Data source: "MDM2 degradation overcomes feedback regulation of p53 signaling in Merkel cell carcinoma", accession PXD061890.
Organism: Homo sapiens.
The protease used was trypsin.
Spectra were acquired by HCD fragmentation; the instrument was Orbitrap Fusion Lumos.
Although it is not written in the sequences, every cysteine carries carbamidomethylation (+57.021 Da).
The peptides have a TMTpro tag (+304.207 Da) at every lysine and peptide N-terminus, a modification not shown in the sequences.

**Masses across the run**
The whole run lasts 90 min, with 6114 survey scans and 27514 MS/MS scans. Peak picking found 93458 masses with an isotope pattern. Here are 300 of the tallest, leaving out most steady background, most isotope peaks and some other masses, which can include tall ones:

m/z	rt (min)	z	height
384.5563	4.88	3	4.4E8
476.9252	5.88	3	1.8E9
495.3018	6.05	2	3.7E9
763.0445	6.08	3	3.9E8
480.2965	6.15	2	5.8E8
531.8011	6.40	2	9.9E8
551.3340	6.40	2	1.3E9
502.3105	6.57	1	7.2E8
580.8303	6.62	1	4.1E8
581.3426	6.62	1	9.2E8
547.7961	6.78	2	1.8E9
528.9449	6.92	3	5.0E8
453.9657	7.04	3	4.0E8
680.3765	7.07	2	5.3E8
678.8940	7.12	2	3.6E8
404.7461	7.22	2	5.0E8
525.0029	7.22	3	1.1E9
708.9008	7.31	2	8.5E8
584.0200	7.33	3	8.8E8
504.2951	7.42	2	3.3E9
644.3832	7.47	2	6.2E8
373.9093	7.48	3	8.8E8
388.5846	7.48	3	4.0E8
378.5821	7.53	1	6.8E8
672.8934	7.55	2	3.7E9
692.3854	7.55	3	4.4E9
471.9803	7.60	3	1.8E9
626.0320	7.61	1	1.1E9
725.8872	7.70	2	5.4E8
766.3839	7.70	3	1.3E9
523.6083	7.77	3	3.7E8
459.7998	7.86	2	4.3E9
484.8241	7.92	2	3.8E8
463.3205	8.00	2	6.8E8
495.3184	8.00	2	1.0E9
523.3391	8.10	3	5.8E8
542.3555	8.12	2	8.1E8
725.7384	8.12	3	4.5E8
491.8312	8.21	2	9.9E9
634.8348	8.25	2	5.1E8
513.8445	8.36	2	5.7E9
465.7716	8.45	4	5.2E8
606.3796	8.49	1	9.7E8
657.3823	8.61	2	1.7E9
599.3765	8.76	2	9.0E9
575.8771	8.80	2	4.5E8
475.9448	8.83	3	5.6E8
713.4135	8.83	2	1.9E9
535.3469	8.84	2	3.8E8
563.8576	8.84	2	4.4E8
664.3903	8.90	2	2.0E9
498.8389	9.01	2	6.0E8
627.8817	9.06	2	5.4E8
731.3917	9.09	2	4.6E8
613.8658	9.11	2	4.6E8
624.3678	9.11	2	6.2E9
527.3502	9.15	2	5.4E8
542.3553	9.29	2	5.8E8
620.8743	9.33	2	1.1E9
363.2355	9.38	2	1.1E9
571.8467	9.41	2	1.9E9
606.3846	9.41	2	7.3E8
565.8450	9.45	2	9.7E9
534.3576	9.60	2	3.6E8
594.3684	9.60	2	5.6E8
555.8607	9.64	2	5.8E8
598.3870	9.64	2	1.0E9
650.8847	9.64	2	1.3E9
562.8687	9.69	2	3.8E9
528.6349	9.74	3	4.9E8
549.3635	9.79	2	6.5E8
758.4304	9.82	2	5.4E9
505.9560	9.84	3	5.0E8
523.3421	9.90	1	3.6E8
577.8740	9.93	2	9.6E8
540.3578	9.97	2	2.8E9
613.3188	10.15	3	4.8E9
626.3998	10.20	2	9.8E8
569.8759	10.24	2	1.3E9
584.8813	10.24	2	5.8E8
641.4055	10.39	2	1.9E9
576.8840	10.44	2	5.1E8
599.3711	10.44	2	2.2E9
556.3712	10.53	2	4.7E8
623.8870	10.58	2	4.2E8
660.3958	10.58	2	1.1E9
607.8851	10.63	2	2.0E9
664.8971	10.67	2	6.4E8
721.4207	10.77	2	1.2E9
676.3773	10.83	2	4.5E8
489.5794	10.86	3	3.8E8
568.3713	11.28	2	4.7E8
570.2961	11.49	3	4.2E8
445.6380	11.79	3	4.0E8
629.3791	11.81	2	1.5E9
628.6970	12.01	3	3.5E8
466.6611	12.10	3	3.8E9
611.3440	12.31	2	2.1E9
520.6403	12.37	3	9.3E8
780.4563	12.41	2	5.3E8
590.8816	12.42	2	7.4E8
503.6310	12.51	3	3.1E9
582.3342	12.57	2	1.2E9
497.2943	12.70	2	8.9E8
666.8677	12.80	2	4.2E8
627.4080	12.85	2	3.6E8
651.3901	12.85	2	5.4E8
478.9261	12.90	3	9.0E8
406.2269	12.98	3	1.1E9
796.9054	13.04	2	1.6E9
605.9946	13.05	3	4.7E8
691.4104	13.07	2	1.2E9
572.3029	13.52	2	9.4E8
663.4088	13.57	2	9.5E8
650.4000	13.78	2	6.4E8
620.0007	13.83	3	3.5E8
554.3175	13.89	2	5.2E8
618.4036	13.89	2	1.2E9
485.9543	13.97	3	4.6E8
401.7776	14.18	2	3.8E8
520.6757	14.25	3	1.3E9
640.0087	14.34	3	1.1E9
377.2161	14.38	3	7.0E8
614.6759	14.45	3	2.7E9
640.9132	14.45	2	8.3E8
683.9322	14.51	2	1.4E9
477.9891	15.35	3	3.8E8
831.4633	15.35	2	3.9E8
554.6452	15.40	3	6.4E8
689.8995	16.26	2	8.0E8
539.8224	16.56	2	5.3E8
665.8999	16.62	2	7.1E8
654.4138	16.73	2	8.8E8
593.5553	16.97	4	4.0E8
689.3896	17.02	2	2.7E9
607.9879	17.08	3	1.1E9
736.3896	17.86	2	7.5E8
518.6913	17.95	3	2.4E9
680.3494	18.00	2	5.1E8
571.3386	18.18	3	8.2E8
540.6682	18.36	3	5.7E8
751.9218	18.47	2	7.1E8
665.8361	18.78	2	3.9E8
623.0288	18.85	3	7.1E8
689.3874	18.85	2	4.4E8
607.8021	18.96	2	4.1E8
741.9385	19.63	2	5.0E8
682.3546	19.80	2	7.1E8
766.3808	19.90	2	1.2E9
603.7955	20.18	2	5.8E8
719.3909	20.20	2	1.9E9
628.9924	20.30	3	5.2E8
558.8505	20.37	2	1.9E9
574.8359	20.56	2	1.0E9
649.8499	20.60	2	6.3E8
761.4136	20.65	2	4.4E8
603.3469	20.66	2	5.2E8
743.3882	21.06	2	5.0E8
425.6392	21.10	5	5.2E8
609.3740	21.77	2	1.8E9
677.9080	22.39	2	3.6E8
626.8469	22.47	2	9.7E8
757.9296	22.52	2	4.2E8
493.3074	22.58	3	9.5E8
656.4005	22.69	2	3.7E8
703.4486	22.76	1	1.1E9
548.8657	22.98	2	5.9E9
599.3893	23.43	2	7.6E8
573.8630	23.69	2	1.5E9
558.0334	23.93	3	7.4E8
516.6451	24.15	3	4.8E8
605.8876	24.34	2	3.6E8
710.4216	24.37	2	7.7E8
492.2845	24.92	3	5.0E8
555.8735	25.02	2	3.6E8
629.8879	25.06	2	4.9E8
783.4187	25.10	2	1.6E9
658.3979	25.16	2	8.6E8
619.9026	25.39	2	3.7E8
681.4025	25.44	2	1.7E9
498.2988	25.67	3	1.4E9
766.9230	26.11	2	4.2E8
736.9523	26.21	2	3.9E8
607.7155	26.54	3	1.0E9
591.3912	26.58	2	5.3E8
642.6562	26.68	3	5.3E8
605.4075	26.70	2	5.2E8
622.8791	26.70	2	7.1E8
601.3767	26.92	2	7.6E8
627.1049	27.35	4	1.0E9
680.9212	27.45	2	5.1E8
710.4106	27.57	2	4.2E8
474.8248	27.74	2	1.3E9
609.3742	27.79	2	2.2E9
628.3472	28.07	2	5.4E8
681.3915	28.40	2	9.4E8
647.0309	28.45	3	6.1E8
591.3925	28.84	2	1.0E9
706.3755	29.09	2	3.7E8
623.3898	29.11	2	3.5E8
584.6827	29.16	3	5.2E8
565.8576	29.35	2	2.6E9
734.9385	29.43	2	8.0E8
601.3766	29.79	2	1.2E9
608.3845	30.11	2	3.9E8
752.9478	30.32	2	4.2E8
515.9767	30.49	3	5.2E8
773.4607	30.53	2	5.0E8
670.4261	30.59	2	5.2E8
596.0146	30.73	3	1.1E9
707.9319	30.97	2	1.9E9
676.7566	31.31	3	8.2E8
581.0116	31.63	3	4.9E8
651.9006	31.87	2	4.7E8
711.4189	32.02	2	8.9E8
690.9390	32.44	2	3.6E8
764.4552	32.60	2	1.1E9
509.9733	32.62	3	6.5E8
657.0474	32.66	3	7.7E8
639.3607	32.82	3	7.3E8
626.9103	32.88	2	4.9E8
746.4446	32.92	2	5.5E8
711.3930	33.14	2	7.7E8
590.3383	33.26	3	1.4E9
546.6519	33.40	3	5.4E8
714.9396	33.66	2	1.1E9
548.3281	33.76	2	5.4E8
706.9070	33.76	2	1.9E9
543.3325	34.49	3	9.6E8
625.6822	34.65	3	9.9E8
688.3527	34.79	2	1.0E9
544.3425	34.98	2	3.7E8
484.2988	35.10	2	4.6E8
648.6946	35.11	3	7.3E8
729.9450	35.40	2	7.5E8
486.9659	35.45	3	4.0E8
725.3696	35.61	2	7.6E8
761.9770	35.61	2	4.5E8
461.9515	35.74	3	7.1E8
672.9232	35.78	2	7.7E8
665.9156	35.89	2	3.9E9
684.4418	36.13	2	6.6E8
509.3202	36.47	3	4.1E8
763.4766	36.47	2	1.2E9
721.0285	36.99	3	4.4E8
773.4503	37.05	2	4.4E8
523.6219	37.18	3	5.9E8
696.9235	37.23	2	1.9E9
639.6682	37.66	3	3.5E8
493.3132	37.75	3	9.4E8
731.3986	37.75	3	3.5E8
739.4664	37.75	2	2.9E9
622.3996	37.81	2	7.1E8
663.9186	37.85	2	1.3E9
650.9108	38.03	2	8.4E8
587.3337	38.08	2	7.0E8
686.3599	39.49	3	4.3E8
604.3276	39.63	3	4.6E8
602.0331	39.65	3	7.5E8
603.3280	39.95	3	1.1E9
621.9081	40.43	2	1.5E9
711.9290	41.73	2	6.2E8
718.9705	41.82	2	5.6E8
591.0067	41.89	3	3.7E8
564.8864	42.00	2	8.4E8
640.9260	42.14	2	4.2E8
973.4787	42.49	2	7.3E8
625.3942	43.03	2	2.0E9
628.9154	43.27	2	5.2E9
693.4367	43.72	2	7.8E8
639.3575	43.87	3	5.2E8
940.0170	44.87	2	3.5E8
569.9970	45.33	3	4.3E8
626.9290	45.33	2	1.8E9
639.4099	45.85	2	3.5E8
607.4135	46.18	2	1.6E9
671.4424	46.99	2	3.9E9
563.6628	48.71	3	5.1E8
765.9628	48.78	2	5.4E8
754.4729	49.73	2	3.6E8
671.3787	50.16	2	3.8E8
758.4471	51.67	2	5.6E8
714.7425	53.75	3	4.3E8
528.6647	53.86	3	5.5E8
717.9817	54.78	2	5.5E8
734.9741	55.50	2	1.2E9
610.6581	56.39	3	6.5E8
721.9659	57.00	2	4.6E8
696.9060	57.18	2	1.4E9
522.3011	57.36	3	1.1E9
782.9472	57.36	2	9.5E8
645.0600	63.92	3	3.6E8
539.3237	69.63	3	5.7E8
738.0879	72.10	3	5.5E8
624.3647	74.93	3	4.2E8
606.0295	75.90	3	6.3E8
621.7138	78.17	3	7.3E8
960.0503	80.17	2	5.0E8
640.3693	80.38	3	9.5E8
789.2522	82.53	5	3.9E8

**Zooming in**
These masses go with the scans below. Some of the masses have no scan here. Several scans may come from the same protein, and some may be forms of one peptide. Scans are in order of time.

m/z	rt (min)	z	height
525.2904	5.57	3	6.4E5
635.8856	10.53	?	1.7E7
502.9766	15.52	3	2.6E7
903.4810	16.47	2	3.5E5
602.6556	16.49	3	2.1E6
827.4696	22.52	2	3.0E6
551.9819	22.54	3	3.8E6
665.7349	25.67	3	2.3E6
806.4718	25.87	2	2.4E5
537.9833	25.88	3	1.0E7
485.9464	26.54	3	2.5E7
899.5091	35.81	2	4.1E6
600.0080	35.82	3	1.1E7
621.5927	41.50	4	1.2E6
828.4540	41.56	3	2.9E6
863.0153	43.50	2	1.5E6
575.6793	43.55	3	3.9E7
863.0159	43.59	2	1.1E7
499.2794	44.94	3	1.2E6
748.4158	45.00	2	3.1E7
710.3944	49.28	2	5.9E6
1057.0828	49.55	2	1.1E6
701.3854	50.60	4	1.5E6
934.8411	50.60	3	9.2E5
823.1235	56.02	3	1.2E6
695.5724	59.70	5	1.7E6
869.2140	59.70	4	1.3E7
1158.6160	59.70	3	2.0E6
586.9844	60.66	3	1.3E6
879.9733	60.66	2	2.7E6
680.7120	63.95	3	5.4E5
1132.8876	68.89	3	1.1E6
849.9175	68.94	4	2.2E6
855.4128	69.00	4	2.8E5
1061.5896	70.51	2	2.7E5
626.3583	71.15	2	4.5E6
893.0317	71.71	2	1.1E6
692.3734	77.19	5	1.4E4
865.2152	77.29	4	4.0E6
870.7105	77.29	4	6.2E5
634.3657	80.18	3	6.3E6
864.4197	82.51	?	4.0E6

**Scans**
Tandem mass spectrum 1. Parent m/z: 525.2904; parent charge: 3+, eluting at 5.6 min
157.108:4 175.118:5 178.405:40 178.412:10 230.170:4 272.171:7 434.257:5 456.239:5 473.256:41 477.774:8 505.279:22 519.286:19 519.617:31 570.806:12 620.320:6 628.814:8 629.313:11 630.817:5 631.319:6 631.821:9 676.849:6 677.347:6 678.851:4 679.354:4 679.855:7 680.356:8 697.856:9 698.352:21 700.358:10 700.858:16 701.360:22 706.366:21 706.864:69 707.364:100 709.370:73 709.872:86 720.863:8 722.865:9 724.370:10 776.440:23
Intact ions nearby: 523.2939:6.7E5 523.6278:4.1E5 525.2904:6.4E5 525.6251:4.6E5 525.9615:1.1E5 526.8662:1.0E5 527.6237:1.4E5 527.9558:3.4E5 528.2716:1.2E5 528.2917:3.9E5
Labelled peaks: nothing assigned
Peptide: none found

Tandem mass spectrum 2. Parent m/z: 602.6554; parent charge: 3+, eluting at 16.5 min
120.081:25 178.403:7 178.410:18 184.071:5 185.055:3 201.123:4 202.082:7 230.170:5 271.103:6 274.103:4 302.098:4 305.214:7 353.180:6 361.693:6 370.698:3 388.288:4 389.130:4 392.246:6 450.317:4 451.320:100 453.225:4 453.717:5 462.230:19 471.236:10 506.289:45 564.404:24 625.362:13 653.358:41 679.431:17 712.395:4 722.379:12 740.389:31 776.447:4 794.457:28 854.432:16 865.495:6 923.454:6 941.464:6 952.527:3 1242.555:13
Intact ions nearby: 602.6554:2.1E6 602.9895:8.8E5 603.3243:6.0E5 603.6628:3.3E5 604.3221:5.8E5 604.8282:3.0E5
Labelled peaks:
451.320,y1+ +K
564.404,y2+ +I
679.431,y3+ +D
794.457,y4+ +D
865.495,y5+ +A
952.527,y6+ +S
392.246,b1+ +S
506.289,b2+ +N
653.358,b3+ +F
740.389,b4+ +S
854.432,b5+ +N
941.464,b6+ +S
1242.555,b9+ +ADD
776.447,y4-H2O+
722.379,b4-H2O+
923.454,b6-H2O+
625.362,a3+
712.395,a4+
184.071,internal SN-H2O
202.082,internal SN
274.103,internal SAD
302.098,internal ADD
389.130,internal SADD
120.081,Imm-F
305.214,intact tag
Peptide: SNFSNSADDIK
Confidence: 99%
Also possible: none in contention
From: Chromobox protein homolog 5 (CBX5, P45973)

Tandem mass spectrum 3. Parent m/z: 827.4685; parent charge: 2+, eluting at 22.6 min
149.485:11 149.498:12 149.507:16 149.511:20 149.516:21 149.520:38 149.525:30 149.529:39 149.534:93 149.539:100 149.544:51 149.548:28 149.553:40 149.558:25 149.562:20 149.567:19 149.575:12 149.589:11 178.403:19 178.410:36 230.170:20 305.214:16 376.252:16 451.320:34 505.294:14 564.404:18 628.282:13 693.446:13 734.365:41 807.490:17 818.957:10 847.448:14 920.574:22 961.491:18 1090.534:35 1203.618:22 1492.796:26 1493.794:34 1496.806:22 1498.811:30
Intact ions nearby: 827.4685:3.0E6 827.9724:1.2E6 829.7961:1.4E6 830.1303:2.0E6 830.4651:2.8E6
Labelled peaks:
451.320,y1+ +K
564.404,y2+ +L
693.446,y3+ +E
807.490,y4+ +N
920.574,y5+ +L
376.252,b1+ +A
505.294,b2+ +E
734.365,b4+ +ND
847.448,b5+ +L
961.491,b6+ +N
1090.534,b7+ +E
1203.618,b8+ +L
818.957,p-NH3++
305.214,intact tag
Peptide: AENDLNELK
Confidence: 99%
Also possible: none in contention
From: WD repeat-containing protein 26 (WDR26, Q9H7D7)

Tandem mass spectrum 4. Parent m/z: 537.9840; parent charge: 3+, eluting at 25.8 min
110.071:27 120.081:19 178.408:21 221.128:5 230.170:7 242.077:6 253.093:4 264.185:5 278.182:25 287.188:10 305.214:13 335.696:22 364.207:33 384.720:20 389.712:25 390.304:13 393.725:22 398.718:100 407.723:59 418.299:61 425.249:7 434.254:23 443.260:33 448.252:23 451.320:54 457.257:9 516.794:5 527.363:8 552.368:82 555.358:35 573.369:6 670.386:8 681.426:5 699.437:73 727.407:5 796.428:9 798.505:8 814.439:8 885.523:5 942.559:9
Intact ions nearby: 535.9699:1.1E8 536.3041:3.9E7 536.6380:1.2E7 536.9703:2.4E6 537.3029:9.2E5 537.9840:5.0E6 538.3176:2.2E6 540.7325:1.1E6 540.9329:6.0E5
Labelled peaks:
451.320,y1+ +K
552.368,y2+ +T
699.437,y3+ +F
798.505,y4+ +V
942.559,y6+ +GS
418.299,b1+ +I
555.358,b2+ +H
278.182,b2++
670.386,b3+ +N[+0.9840]
335.696,b3++
727.407,b4+ +G
364.207,b4++
814.439,b5+ +S
407.723,b5++
457.257,b6++ +V
681.426,y3-H2O+
796.428,b5-H2O+
398.718,b5-H2O++
448.252,b6-H2O++
390.304,a1+
527.363,a2+
253.093,internal HN[+0.9840]
110.071,Imm-H
120.081,Imm-F
305.214,intact tag
Peptide: IHN[+0.9840]GSVFTK
Confidence: 99%
Also possible: none in contention
From: Lys-63-specific deubiquitinase BRCC36 (BRCC3, P46736)

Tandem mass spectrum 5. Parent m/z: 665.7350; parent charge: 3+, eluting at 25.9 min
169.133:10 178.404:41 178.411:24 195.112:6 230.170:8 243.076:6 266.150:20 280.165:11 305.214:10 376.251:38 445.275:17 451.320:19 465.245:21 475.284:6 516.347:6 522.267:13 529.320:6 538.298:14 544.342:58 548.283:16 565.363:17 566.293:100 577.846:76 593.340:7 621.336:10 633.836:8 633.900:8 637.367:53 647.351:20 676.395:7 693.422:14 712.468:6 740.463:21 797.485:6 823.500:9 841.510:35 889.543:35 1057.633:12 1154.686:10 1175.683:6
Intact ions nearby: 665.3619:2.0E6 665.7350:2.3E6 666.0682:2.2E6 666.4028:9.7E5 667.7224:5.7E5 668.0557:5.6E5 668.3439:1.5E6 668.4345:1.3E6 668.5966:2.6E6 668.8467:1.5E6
Labelled peaks:
451.320,y1+ +K
565.363,y2+ +N
693.422,y3+ +Q
889.543,y5+ +PV
445.275,y5++
1057.633,y7+ +PA
529.320,y7++
1154.686,y8+ +P
577.846,y8++
376.251,b1+ +A
544.342,b3+ +PA
740.463,b5+ +PV
841.510,b6+ +T
676.395,y3-NH3+
823.500,b6-H2O+
516.347,a3+
712.468,a5+
195.112,internal PP
266.150,internal PAP
305.214,intact tag
Peptide: APAPVTPPAPVQNK
Confidence: 99%
Also possible: none in contention
From: DNA excision repair protein ERCC-6 (ERCC6, Q03468)

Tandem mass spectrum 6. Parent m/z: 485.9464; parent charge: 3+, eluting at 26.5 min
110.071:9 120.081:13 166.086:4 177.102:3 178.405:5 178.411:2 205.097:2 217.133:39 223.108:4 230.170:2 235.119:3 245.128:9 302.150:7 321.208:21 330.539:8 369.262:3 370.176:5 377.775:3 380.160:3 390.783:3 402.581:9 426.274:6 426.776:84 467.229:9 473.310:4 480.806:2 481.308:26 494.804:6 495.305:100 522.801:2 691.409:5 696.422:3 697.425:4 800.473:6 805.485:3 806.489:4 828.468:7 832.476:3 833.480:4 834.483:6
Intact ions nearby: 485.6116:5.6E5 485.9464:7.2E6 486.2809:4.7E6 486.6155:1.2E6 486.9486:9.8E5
Labelled peaks:
166.086,y1+ +F
223.108,y2+ +G
370.176,y3+ +F
467.229,y4+ +P
369.262,b1++ +K
426.776,b2++ +D
495.305,b3++ +H
205.097,y2-H2O+
217.133,internal PF-CO
235.119,internal HP
245.128,internal PF
302.150,internal PFG
110.071,Imm-H
120.081,Imm-F
Peptide: KDHPFGF
Confidence: 99%
Also possible: none in contention
From: SUMO-conjugating enzyme UBC9 (UBE2I, P63279)

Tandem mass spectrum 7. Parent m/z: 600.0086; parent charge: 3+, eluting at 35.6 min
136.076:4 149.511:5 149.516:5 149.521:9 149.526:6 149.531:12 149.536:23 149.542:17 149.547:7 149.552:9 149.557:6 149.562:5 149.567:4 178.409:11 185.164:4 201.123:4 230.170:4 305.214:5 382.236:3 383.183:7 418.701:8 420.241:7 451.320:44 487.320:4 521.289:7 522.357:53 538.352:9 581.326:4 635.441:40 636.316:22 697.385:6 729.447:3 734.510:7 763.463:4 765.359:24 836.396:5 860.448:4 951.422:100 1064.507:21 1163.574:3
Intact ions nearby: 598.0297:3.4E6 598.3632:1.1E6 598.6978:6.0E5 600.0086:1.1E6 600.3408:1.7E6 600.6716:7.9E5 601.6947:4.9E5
Labelled peaks:
451.320,y1+ +K
522.357,y2+ +A
635.441,y3+ +L
734.510,y4+ +V
420.241,b1+ +D
521.289,b2+ +T
636.316,b3+ +D
765.359,b4+ +E
836.396,b5+ +A
951.422,b6+ +D
1064.507,b7+ +L
1163.574,b8+ +V
305.214,intact tag
Peptide: DTDEADLVLAK
Confidence: 99%
Also possible: none in contention
From: Chromobox protein homolog 5 (CBX5, P45973)

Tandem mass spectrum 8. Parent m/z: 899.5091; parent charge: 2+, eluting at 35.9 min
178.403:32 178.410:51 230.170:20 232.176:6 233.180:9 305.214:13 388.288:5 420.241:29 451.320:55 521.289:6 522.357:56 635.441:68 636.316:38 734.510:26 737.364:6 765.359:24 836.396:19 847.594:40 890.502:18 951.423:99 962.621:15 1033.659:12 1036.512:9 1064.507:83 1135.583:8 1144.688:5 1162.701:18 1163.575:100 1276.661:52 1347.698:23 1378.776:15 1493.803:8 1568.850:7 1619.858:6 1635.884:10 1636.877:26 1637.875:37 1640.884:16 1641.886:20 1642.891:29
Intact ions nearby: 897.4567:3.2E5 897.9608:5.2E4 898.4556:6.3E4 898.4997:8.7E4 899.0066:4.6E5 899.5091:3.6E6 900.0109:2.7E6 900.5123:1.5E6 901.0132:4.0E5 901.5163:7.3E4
The same neutral mass as scan 7, in a different charge state and at about the same time. Shared peaks include that scan's b5+, b6+, b7+, b8+, y1+, y2+, y3+ and y4+.
Labelled peaks:
451.320,y1+ +K
522.357,y2+ +A
635.441,y3+ +L
734.510,y4+ +V
847.594,y5+ +L
962.621,y6+ +D
1033.659,y7+ +A
1162.701,y8+ +E
1378.776,y10+ +TD
420.241,b1+ +D
521.289,b2+ +T
636.316,b3+ +D
765.359,b4+ +E
836.396,b5+ +A
951.423,b6+ +D
1064.507,b7+ +L
1163.575,b8+ +V
1276.661,b9+ +L
1347.698,b10+ +A
1144.688,y8-H2O+
737.364,a4+
1036.512,a7+
1135.583,a8+
890.502,p-H2O++
305.214,intact tag
Peptide: DTDEADLVLAK
Confidence: 99%
Also possible: none in contention
From: Chromobox protein homolog 5 (CBX5, P45973)

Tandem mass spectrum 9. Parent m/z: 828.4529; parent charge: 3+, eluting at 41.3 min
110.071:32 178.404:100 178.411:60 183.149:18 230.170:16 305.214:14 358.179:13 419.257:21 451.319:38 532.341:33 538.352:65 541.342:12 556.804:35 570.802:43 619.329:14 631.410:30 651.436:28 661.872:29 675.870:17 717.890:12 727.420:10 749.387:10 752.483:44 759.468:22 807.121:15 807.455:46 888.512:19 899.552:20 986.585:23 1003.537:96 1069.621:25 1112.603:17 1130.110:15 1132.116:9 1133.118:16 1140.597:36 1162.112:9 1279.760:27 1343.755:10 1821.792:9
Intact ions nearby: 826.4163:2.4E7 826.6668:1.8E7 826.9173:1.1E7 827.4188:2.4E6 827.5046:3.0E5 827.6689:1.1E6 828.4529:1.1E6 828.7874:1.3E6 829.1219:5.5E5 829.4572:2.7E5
Labelled peaks:
451.319,y1+ +K
538.352,y2+ +S
651.436,y3+ +I
752.483,y4+ +T
899.552,y5+ +F
986.585,y6+ +S
1343.755,y9+ +PIM[+15.9949]
419.257,b1+ +N
532.341,b2+ +I
631.410,b3+ +V
759.468,b4+ +Q
888.512,b5+ +E
1003.537,b6+ +D
1140.597,b7+ +H
570.802,b7++
619.329,b8++ +P
675.870,b9++ +I
749.387,b10++ +M[+15.9949]
1069.621,y7-CH4SO+
1279.760,y9-CH4SO+
1112.603,a7+
807.121,p-CH4SO+++
358.179,internal PIM[+15.9949]
110.071,Imm-H
305.214,intact tag
Peptide: NIVQEDHPIM[+15.9949]SFTISK
Confidence: 99%
Also possible: none in contention
From: WD repeat-containing protein 26 (WDR26, Q9H7D7)

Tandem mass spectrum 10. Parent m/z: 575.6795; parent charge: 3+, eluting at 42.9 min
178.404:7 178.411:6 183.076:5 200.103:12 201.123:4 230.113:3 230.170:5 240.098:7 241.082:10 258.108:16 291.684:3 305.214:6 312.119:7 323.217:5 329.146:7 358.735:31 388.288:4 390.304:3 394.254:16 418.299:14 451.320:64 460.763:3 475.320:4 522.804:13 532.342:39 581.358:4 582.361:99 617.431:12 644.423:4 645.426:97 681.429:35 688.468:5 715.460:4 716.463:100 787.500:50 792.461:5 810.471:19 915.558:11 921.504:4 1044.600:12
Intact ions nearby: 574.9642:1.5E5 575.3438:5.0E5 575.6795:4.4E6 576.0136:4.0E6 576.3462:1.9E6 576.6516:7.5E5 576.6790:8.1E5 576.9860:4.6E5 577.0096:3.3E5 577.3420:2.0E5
Labelled peaks:
451.320,y1+ +K
582.361,y2+ +M
291.684,y2++
681.429,y3+ +V
810.471,y4+ +E
418.299,b1+ +I
475.320,b2+ +G
532.342,b3+ +G
645.426,b4+ +L
716.463,b5+ +A
787.500,b6+ +A
915.558,b7+ +Q
1044.600,b8+ +E
792.461,y4-H2O+
921.504,y5-NH3+
460.763,y5-H2O++
390.304,a1+
617.431,a4+
688.468,a5+
200.103,internal AQ
230.113,internal QE-CO
240.098,internal QE-H2O
258.108,internal QE
329.146,internal AQE
305.214,intact tag
Peptide: IGGLAAQEVMK
Confidence: 99%
Also possible: none in contention
From: Ubiquitin-like modifier-activating enzyme 1 (UBA1, P22314)

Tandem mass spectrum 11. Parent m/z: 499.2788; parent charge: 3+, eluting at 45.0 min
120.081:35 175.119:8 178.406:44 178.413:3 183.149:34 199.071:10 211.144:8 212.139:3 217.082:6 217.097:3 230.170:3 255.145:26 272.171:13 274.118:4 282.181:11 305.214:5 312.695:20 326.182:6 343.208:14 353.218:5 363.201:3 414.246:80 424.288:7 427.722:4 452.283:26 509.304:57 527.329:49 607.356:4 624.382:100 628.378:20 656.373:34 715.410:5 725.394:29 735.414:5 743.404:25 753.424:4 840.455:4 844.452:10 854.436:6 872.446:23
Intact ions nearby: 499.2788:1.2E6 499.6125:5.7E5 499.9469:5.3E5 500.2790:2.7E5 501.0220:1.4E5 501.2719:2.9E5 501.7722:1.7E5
Labelled peaks:
175.119,y1+ +R
272.171,y2+ +P
343.208,y3+ +A
414.246,y4+ +A
527.329,y5+ +L
624.382,y6+ +P
312.695,y6++
753.424,y7+ +E
840.455,y8+ +S
452.283,b1+ +F
509.304,b2+ +G
656.373,b3+ +F
743.404,b4+ +S
872.446,b5+ +E
255.145,y2-NH3+
326.182,y3-NH3+
607.356,y6-NH3+
735.414,y7-H2O+
725.394,b4-H2O+
854.436,b5-H2O+
424.288,a1+
628.378,a3+
715.410,a4+
844.452,a5+
183.149,internal PL-CO
199.071,internal SE-H2O
211.144,internal PL
217.082,internal SE
282.181,internal PLA
353.218,internal PLAA
120.081,Imm-F
305.214,intact tag
Peptide: FGFSEPLAAPR
Confidence: 99%
Also possible: none in contention
From: Ubiquitin-like modifier-activating enzyme 1 (UBA1, P22314)

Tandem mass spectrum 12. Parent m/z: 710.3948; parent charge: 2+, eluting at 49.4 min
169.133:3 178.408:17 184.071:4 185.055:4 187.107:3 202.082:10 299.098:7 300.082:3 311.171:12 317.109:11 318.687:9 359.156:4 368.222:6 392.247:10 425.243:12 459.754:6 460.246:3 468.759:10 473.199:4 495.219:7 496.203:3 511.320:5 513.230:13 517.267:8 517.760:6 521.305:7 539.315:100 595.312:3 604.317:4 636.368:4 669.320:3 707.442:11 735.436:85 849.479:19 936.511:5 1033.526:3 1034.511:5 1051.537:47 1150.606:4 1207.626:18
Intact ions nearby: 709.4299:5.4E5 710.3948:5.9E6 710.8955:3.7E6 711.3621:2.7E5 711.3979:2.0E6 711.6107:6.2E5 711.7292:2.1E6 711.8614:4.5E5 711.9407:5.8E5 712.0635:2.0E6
Labelled peaks: nothing assigned
Peptide: unassigned

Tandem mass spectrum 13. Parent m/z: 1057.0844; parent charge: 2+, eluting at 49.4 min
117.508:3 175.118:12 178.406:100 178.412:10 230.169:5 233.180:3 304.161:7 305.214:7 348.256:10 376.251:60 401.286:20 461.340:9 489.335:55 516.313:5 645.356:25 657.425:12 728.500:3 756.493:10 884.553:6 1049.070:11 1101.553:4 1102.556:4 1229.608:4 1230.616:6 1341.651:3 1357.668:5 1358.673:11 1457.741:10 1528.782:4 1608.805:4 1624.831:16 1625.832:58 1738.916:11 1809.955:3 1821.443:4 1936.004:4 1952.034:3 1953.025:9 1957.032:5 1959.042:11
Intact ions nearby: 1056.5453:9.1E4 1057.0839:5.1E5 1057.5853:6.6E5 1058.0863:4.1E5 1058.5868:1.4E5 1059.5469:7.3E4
Labelled peaks:
175.118,y1+ +R
401.286,y3+ +LI
516.313,y4+ +D
645.356,y5+ +E
1101.553,y9+
1229.608,y10+ +Q
1357.668,y11+ +Q
1624.831,y14+ +PAV
376.251,b1+ +A
489.335,b2+ +L
657.425,b4+ +PA
756.493,b5+ +V
884.553,b6+ +Q
348.256,a1+
461.340,a2+
728.500,a5+
305.214,intact tag
1102.556,y9+ isotope
1230.616,y10+ isotope
Peptide: ALPAVQQNNLDEDLIR
Confidence: 99%
Also possible: none in contention
From: Ubiquitin-like modifier-activating enzyme 1 (UBA1, P22314)

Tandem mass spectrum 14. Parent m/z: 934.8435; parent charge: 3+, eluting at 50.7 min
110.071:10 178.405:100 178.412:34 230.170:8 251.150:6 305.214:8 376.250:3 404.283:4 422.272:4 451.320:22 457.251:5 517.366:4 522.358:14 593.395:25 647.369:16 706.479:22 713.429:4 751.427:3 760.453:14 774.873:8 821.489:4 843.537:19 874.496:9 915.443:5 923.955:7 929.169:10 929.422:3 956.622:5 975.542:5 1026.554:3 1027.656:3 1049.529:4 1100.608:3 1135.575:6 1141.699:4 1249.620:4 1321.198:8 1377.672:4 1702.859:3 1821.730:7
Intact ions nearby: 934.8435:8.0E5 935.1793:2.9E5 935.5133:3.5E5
Labelled peaks:
451.320,y1+ +K
522.358,y2+ +A
593.395,y3+ +A
706.479,y4+ +L
843.537,y5+ +H
422.272,y5++
956.622,y6+ +L
1027.656,y7+ +A
1141.699,y8+ +N
713.429,y11++ +NGL
647.369,b4+
760.453,b5+ +I
874.496,b6+ +N
975.542,b7+ +T
1135.575,b8+ +C
1249.620,b9+ +N
1377.672,b10+ +Q
929.169,p-NH3+++
251.150,internal LH
110.071,Imm-H
305.214,intact tag
Peptide: GGIDINTCNQNGLNALHLAAK
Confidence: 99%
Also possible: none in contention
From: Ankyrin-2 (ANK2, Q01484)

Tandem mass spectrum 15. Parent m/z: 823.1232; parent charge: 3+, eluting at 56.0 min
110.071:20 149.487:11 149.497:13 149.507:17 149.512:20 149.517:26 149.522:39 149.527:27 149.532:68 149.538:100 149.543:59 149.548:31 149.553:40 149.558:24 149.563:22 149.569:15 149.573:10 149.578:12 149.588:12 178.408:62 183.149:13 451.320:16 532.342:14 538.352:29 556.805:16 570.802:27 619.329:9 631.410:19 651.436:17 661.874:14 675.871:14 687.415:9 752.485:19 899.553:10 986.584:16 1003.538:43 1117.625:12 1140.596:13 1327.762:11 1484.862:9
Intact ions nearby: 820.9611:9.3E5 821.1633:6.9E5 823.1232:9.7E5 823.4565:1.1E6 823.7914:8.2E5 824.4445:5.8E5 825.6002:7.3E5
Compared with scan 9, this peptide measures about 15.99 Da lighter. Recurring here: scan 9's b8++, b9++, y1+, y2+, y3+, y4+, y5+ and y6+. Moved by the same mass: scan 9's y9+ to 1327.762.
Labelled peaks:
451.320,y1+ +K
538.352,y2+ +S
651.436,y3+ +I
752.485,y4+ +T
899.553,y5+ +F
986.584,y6+ +S
1117.625,y7+ +M
1327.762,y9+ +PI
532.342,b2+ +NI
631.410,b3+ +V
1003.538,b6+ +QED
1140.596,b7+ +H
570.802,b7++
619.329,b8++ +P
675.871,b9++ +I
110.071,Imm-H
Peptide: NIVQEDHPIMSFTISK
Confidence: 99%
Also possible: none in contention
From: WD repeat-containing protein 26 (WDR26, Q9H7D7)

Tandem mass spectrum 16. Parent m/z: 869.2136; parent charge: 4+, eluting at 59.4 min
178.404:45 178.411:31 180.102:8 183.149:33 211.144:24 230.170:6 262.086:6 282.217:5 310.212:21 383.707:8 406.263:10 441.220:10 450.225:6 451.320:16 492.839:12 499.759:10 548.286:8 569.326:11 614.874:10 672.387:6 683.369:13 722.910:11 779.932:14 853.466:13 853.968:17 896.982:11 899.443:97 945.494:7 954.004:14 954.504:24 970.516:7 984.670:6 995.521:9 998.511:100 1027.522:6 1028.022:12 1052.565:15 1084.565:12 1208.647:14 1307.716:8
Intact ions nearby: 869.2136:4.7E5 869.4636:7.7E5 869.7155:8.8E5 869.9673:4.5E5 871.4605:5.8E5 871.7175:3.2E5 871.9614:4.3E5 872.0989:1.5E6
Labelled peaks:
451.320,y1+ +K
984.670,y3+ +TK
492.839,y3++
614.874,y5++ +ED
672.387,y6++ +D
722.910,y7++ +T
779.932,y8++ +N
853.466,y9++ +F
896.982,y10++ +S
954.004,y11++ +N
1027.522,y12++ +M[+15.9949]
406.263,b1+ +T
569.326,b2+ +Y
683.369,b3+ +N
899.443,b5+ +TD
998.511,b6+ +V
1208.647,b8+ +PL
1307.716,b9+ +V
945.494,y11-NH3++
995.521,y12-CH4SO++
970.516,a6+
183.149,internal PL-CO
211.144,internal PL
262.086,internal M[+15.9949]N
310.212,internal VPL
853.968,y9++ isotope
954.504,y11++ isotope
1028.022,y12++ isotope
Peptide: TYNTDVPLVLM[+15.9949]NSFNTDEDTKK
Confidence: 99%
Also possible: none in contention
From: UTP--glucose-1-phosphate uridylyltransferase (UGP2, Q16851)

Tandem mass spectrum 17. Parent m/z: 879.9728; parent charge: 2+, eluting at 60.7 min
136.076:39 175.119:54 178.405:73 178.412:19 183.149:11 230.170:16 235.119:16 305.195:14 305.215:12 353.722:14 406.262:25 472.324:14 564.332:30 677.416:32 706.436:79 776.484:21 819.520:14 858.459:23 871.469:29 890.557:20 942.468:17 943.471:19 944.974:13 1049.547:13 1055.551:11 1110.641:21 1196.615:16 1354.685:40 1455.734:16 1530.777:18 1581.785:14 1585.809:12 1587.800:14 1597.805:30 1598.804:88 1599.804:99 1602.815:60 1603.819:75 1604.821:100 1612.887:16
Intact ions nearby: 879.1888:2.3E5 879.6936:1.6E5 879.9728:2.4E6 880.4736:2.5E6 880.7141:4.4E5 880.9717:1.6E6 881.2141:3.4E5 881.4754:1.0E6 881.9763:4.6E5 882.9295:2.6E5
Labelled peaks:
175.119,y1+ +R
406.262,b1+ +T
564.332,b3+ +GT
942.468,b6+ +FCA
1055.551,b7+ +L
305.215,intact tag
943.471,b6+ isotope
Peptide: TGTFCALSTVLER
Confidence: 90%
Also possible: none in contention
From: Receptor-type tyrosine-protein phosphatase alpha (PTPRA, P18433)

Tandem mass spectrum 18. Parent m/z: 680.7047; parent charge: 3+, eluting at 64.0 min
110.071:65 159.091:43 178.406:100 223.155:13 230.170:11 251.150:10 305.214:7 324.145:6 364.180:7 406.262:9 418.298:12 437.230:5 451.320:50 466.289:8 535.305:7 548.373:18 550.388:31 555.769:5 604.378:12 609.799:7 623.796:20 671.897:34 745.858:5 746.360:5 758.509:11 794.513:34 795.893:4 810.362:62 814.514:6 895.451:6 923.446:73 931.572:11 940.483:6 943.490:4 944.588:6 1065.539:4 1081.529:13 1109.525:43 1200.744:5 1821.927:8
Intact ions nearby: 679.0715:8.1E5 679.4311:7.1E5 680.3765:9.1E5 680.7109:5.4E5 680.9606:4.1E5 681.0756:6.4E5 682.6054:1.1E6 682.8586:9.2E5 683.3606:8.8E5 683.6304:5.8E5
Labelled peaks:
451.320,y1+ +K
550.388,y2+ +V
794.513,y4+ +LM
931.572,y5+ +H
466.289,y5++
406.262,b1+ +T
535.305,b2+ +E
810.362,b4+ +CD
923.446,b5+ +L
1109.525,b6+ +W
623.796,b7++ +H
745.858,b9++ +LM
895.451,a5+
1081.529,a6+
223.155,internal HL-CO
251.150,internal HL
324.145,internal WH
437.230,internal LWH
110.071,Imm-H
159.091,Imm-W
305.214,intact tag
746.360,b9++ isotope
Peptide: TECDLWHLMVK
Confidence: 99%
Also possible: none in contention
From: DENN domain-containing protein 3 (DENND3, A2RUS2)

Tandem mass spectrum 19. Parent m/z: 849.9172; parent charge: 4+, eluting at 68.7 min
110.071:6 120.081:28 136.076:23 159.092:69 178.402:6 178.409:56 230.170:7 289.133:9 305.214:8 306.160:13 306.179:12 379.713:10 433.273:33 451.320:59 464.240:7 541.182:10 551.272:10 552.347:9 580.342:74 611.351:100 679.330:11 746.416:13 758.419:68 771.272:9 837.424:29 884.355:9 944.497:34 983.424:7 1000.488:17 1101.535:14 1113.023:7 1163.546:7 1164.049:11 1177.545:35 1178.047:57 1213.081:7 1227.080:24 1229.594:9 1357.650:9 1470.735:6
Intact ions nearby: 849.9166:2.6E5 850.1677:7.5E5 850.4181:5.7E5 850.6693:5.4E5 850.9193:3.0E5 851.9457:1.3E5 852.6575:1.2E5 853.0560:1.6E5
Labelled peaks:
451.320,y1+ +K
611.351,y2+ +C
306.179,y2++
758.419,y3+ +F
379.713,y3++
944.497,y4+ +W
433.273,b1+ +Q
580.342,b2+ +F
837.424,b4+ +PC
1000.488,b5+ +Y
1101.535,b6+ +T
1229.594,b7+ +Q
1357.650,b8+ +Q
1470.735,b9+ +I
1113.023,b15++
1177.545,b16++ +E
1227.080,b17++ +V
464.240,y4-NH3++
552.347,a2+
541.182,internal EHCN
110.071,Imm-H
120.081,Imm-F
136.076,Imm-Y
159.092,Imm-W
305.214,intact tag
1178.047,b16++ isotope
Peptide: QFPCYTQQILTEHCNEVWFCK
Confidence: 99%
Also possible: none in contention
From: WD repeat-containing protein 26 (WDR26, Q9H7D7)

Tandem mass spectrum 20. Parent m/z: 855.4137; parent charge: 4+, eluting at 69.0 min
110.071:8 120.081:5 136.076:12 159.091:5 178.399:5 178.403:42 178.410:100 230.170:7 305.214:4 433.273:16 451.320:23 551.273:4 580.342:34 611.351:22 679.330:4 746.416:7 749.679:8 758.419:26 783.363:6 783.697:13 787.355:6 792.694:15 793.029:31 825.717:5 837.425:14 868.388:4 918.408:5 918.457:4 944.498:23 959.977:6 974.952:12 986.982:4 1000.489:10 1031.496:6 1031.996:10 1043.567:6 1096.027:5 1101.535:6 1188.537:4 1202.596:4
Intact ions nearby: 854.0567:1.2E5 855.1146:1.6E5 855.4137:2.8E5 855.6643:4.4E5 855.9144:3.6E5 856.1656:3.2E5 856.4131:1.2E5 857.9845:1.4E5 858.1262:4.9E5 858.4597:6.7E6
Relative to scan 19, the neutral mass is about 21.99 Da heavier. The peaks in common include scan 19's b2+, b4+, b5+, b6+, y1+, y2+, y3+ and y4+. Moved by the same mass, divided by the ion's charge: scan 19's b16++ to 1188.537.
Labelled peaks:
451.320,y1+ +K
611.351,y2+ +C
758.419,y3+ +F
944.498,y4+ +W
1043.567,y5+ +V
918.408,y11++
974.952,y12++ +L
1031.496,y13++ +I
433.273,b1+ +Q
580.342,b2+ +F
837.425,b4+ +PC
1000.489,b5+ +Y
1101.535,b6+ +T
986.982,b13++
1188.537,b16++ +CNE
783.363,y9-H2O++
110.071,Imm-H
120.081,Imm-F
136.076,Imm-Y
159.091,Imm-W
305.214,intact tag
1031.996,y13++ isotope
Peptide: QFPCYTQQILTEHCNEVWFCK and a sodium ion in place of a proton (+21.982 Da), position not fixed by the fragments
Confidence: 90%
Also possible: none in contention
From: WD repeat-containing protein 26 (WDR26, Q9H7D7)

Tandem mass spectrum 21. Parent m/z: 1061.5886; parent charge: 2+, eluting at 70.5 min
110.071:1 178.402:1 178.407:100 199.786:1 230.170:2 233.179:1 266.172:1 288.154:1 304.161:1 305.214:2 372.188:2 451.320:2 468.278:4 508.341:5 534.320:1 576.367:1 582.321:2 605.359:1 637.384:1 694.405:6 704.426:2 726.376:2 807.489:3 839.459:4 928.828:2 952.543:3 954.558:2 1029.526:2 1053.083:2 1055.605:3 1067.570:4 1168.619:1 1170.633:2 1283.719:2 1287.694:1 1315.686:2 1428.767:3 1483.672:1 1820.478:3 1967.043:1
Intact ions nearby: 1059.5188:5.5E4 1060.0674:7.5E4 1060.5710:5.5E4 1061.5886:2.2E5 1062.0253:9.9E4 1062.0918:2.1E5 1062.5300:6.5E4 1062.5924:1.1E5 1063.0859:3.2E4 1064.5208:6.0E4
Labelled peaks:
451.320,y1+ +K
508.341,y2+ +G
637.384,y3+ +E
694.405,y4+ +G
807.489,y5+ +I
954.558,y6+ +F
1055.605,y7+ +T
1170.633,y8+ +D
1283.719,y9+ +L
468.278,b1+ +Y
582.321,b2+ +N
726.376,b4+ +SG
839.459,b5+ +L
952.543,b6+ +L
1067.570,b7+ +D
1168.619,b8+ +T
1315.686,b9+ +F
1428.767,b10+ +I
1287.694,a9+
1053.083,p-NH3++
372.188,internal NSGL
305.214,intact tag
Peptide: YNSGLLDTFIGEGK
Confidence: 99%
Also possible: none in contention
From: UTP--glucose-1-phosphate uridylyltransferase (UGP2, Q16851)

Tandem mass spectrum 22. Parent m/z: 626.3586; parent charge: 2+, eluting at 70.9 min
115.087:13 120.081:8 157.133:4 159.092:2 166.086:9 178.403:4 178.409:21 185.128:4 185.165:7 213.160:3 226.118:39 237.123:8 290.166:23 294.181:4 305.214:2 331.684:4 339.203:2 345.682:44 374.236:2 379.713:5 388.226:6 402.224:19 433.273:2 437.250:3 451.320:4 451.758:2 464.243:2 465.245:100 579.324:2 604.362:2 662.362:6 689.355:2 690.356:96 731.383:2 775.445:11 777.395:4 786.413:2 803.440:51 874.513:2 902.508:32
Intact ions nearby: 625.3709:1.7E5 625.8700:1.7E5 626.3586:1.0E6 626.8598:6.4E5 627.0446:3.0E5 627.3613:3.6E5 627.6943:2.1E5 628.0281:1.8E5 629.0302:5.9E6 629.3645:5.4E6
Labelled peaks:
166.086,y1+ +F
237.123,y2+ +A
465.245,b1+ +C
690.356,b3+ +PQ
803.440,b4+ +I
902.508,b5+ +V
786.413,b4-NH3+
437.250,a1+
662.362,a3+
775.445,a4+
874.513,a5+
157.133,internal IA-CO
185.128,internal IA
185.165,internal IV-CO
213.160,internal IV
226.118,internal PQ
339.203,internal PQI
120.081,Imm-F
305.214,intact tag
Peptide: CPQIVIAF
Confidence: 99%
Also possible: none in contention
From: Chromobox protein homolog 5 (CBX5, P45973) (or a close relative)

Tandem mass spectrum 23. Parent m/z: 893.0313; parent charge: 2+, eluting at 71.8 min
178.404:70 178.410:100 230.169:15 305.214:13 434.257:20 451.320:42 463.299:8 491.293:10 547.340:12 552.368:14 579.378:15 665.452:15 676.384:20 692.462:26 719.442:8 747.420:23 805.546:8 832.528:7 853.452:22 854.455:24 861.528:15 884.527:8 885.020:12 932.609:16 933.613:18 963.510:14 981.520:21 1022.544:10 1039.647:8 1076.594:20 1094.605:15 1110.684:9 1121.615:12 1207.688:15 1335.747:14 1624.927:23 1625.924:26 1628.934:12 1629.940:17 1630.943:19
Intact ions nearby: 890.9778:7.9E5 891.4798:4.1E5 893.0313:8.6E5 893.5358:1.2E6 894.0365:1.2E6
Labelled peaks:
451.320,y1+ +K
552.368,y2+ +T
665.452,y3+ +L
932.609,y6+ +PAV
491.293,b1+ +W
853.452,b4+ +TFN
463.299,a1+
305.214,intact tag
933.613,y6+ isotope
Peptide: WTFNPAVLTK
Confidence: 99%
Also possible: none in contention
From: E3 ubiquitin-protein ligase MIB1 (MIB1, Q86YT6)

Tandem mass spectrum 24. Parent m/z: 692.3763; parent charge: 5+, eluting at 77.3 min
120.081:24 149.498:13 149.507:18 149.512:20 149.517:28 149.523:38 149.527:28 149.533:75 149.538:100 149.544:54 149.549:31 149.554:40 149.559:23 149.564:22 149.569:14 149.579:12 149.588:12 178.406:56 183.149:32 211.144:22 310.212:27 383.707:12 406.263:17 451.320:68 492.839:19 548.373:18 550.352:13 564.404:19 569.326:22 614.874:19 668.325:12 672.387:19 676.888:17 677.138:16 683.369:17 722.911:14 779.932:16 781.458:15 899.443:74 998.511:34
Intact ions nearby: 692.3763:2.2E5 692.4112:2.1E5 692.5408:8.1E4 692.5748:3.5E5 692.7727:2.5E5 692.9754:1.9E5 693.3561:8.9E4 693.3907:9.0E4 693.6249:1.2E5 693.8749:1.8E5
Compared with scan 16, this peptide measures about 15.98 Da lighter. Shared peaks include scan 16's b5+, b6+, y1+, y3++, y5++, y6++, y7++ and y8++.
Labelled peaks:
451.320,y1+ +K
492.839,y3++ +TK
550.352,y4++ +D
614.874,y5++ +E
672.387,y6++ +D
722.911,y7++ +T
779.932,y8++ +N
406.263,b1+ +T
569.326,b2+ +Y
683.369,b3+ +N
899.443,b5+ +TD
998.511,b6+ +V
310.212,internal VPL
120.081,Imm-F
Peptide: TYNTDVPLVLMNSFNTDEDTKK
Confidence: 99%
Also possible: none in contention
From: UTP--glucose-1-phosphate uridylyltransferase (UGP2, Q16851)

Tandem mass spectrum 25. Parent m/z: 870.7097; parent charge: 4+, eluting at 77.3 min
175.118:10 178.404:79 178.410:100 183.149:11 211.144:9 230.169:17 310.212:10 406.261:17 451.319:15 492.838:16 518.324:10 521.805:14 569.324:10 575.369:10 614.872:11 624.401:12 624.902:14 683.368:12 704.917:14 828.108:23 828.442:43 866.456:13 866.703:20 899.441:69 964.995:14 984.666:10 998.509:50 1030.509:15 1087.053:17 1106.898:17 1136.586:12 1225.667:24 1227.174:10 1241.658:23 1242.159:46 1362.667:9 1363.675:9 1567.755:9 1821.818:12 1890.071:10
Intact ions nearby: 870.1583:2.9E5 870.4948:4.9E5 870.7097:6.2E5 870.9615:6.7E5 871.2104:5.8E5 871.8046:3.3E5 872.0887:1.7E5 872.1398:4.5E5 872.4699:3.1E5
Compared with scan 24, the neutral mass is about 21.96 Da heavier. Shared peaks include scan 24's b1+, b2+, b3+, b5+, b6+, y1+, y3++ and y5++.
Labelled peaks:
451.319,y1+ +K
984.666,y3+ +TK
492.838,y3++
614.872,y5++ +ED
964.995,y11++
1030.509,y12++ +M
1087.053,y13++ +L
1136.586,y14++ +V
1241.658,y16++ +PL
828.108,y16+++
406.261,b1+ +T
569.324,b2+ +Y
683.368,b3+ +N
899.441,b5+ +TD
998.509,b6+ +V
866.456,p-NH3++++
310.212,internal VPL
828.442,y16+++ isotope
866.703,p-NH3++++ isotope
1242.159,y16++ isotope
Peptide: TYNTDVPLVLMNSFNTDEDTKK plus a sodium ion in place of a proton (+21.982 Da), site not determined
Confidence: 90%
Also possible: none in contention
From: UTP--glucose-1-phosphate uridylyltransferase (UGP2, Q16851)

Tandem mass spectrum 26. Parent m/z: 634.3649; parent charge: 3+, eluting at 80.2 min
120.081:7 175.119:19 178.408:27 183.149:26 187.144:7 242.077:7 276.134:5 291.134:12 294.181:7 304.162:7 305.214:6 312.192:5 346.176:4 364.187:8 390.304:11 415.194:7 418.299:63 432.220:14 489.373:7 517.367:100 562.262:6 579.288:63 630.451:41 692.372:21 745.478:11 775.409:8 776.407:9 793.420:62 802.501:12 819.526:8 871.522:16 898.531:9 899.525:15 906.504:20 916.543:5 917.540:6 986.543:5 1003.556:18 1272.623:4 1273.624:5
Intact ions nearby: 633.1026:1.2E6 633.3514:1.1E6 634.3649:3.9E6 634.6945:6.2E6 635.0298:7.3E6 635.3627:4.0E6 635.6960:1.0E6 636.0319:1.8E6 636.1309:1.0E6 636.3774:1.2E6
Labelled peaks: nothing assigned
Peptide: not identified

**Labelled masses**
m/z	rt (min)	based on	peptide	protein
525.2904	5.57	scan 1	unlabelled	-
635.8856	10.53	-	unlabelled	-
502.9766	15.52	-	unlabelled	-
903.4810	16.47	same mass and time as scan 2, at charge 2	SNFSNSADDIK	CBX5
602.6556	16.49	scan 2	SNFSNSADDIK	CBX5
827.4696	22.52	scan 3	AENDLNELK	WDR26
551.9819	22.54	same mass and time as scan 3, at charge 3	AENDLNELK	WDR26
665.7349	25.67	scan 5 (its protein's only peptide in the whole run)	APAPVTPPAPVQNK	ERCC6 (rests on one peptide)
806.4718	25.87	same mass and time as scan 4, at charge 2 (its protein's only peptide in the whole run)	IHN[+0.9840]GSVFTK	BRCC3 (rests on one peptide)
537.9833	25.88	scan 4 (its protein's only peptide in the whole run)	IHN[+0.9840]GSVFTK	BRCC3 (rests on one peptide)
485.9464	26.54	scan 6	KDHPFGF	UBE2I
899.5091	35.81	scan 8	DTDEADLVLAK	CBX5
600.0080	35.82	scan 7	DTDEADLVLAK	CBX5
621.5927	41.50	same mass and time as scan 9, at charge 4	NIVQEDHPIM[+15.9949]SFTISK	WDR26
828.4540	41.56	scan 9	NIVQEDHPIM[+15.9949]SFTISK	WDR26
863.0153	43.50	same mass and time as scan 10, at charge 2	IGGLAAQEVMK	UBA1
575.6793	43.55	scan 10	IGGLAAQEVMK	UBA1
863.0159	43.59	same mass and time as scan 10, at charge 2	IGGLAAQEVMK	UBA1
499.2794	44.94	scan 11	FGFSEPLAAPR	UBA1
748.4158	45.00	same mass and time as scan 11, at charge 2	FGFSEPLAAPR	UBA1
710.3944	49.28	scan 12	unlabelled	-
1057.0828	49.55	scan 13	ALPAVQQNNLDEDLIR	UBA1
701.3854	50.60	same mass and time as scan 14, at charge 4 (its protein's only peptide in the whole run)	GGIDINTCNQNGLNALHLAAK	ANK2 (rests on one peptide)
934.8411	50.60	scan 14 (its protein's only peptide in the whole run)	GGIDINTCNQNGLNALHLAAK	ANK2 (rests on one peptide)
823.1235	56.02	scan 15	NIVQEDHPIMSFTISK	WDR26
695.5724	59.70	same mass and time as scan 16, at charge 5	TYNTDVPLVLM[+15.9949]NSFNTDEDTKK	UGP2
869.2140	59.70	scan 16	TYNTDVPLVLM[+15.9949]NSFNTDEDTKK	UGP2
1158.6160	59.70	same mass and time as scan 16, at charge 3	TYNTDVPLVLM[+15.9949]NSFNTDEDTKK	UGP2
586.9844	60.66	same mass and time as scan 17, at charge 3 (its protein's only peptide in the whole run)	TGTFCALSTVLER	PTPRA (rests on one peptide)
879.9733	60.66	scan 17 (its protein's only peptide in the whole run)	TGTFCALSTVLER	PTPRA (rests on one peptide)
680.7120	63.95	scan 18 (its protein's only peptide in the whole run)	TECDLWHLMVK	DENND3 (rests on one peptide)
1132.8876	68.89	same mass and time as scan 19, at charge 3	QFPCYTQQILTEHCNEVWFCK	WDR26
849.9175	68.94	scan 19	QFPCYTQQILTEHCNEVWFCK	WDR26
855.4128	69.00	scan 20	QFPCYTQQILTEHCNEVWFCK and a sodium ion in place of a proton (+21.982 Da), position not fixed by the fragments	WDR26
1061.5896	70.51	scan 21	YNSGLLDTFIGEGK	UGP2
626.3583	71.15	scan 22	CPQIVIAF	CBX5 (or a close relative)
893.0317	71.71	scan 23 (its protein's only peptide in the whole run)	WTFNPAVLTK	MIB1 (rests on one peptide)
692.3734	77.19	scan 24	TYNTDVPLVLMNSFNTDEDTKK	UGP2
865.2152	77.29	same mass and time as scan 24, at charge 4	TYNTDVPLVLMNSFNTDEDTKK	UGP2
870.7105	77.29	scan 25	TYNTDVPLVLMNSFNTDEDTKK, carrying a sodium ion in place of a proton (+21.982 Da) at an undetermined site	UGP2
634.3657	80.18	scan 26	unlabelled	-
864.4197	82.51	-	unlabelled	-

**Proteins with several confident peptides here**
- Scans 2, 7, 8 and 22: 3 peptides of Chromobox protein homolog 5 (CBX5, P45973). These scans cover residues 92-102, 144-154 and 160-167 of its 191 residues. 1 of the peptides could also come from a close relative.
- Scans 3, 9, 15, 19 and 20: 3 peptides of WD repeat-containing protein 26 (WDR26, Q9H7D7). These scans cover residues 175-183, 342-362 and 521-536 of its 661 residues.
- Scans 10, 11 and 13: 3 peptides of Ubiquitin-like modifier-activating enzyme 1 (UBA1, P22314). These scans cover residues 369-384, 401-411 and 934-944 of its 1058 residues.
- Scans 16, 21, 24 and 25: 2 peptides of UTP--glucose-1-phosphate uridylyltransferase (UGP2, Q16851). These scans cover residues 152-173 and 231-244 of its 508 residues.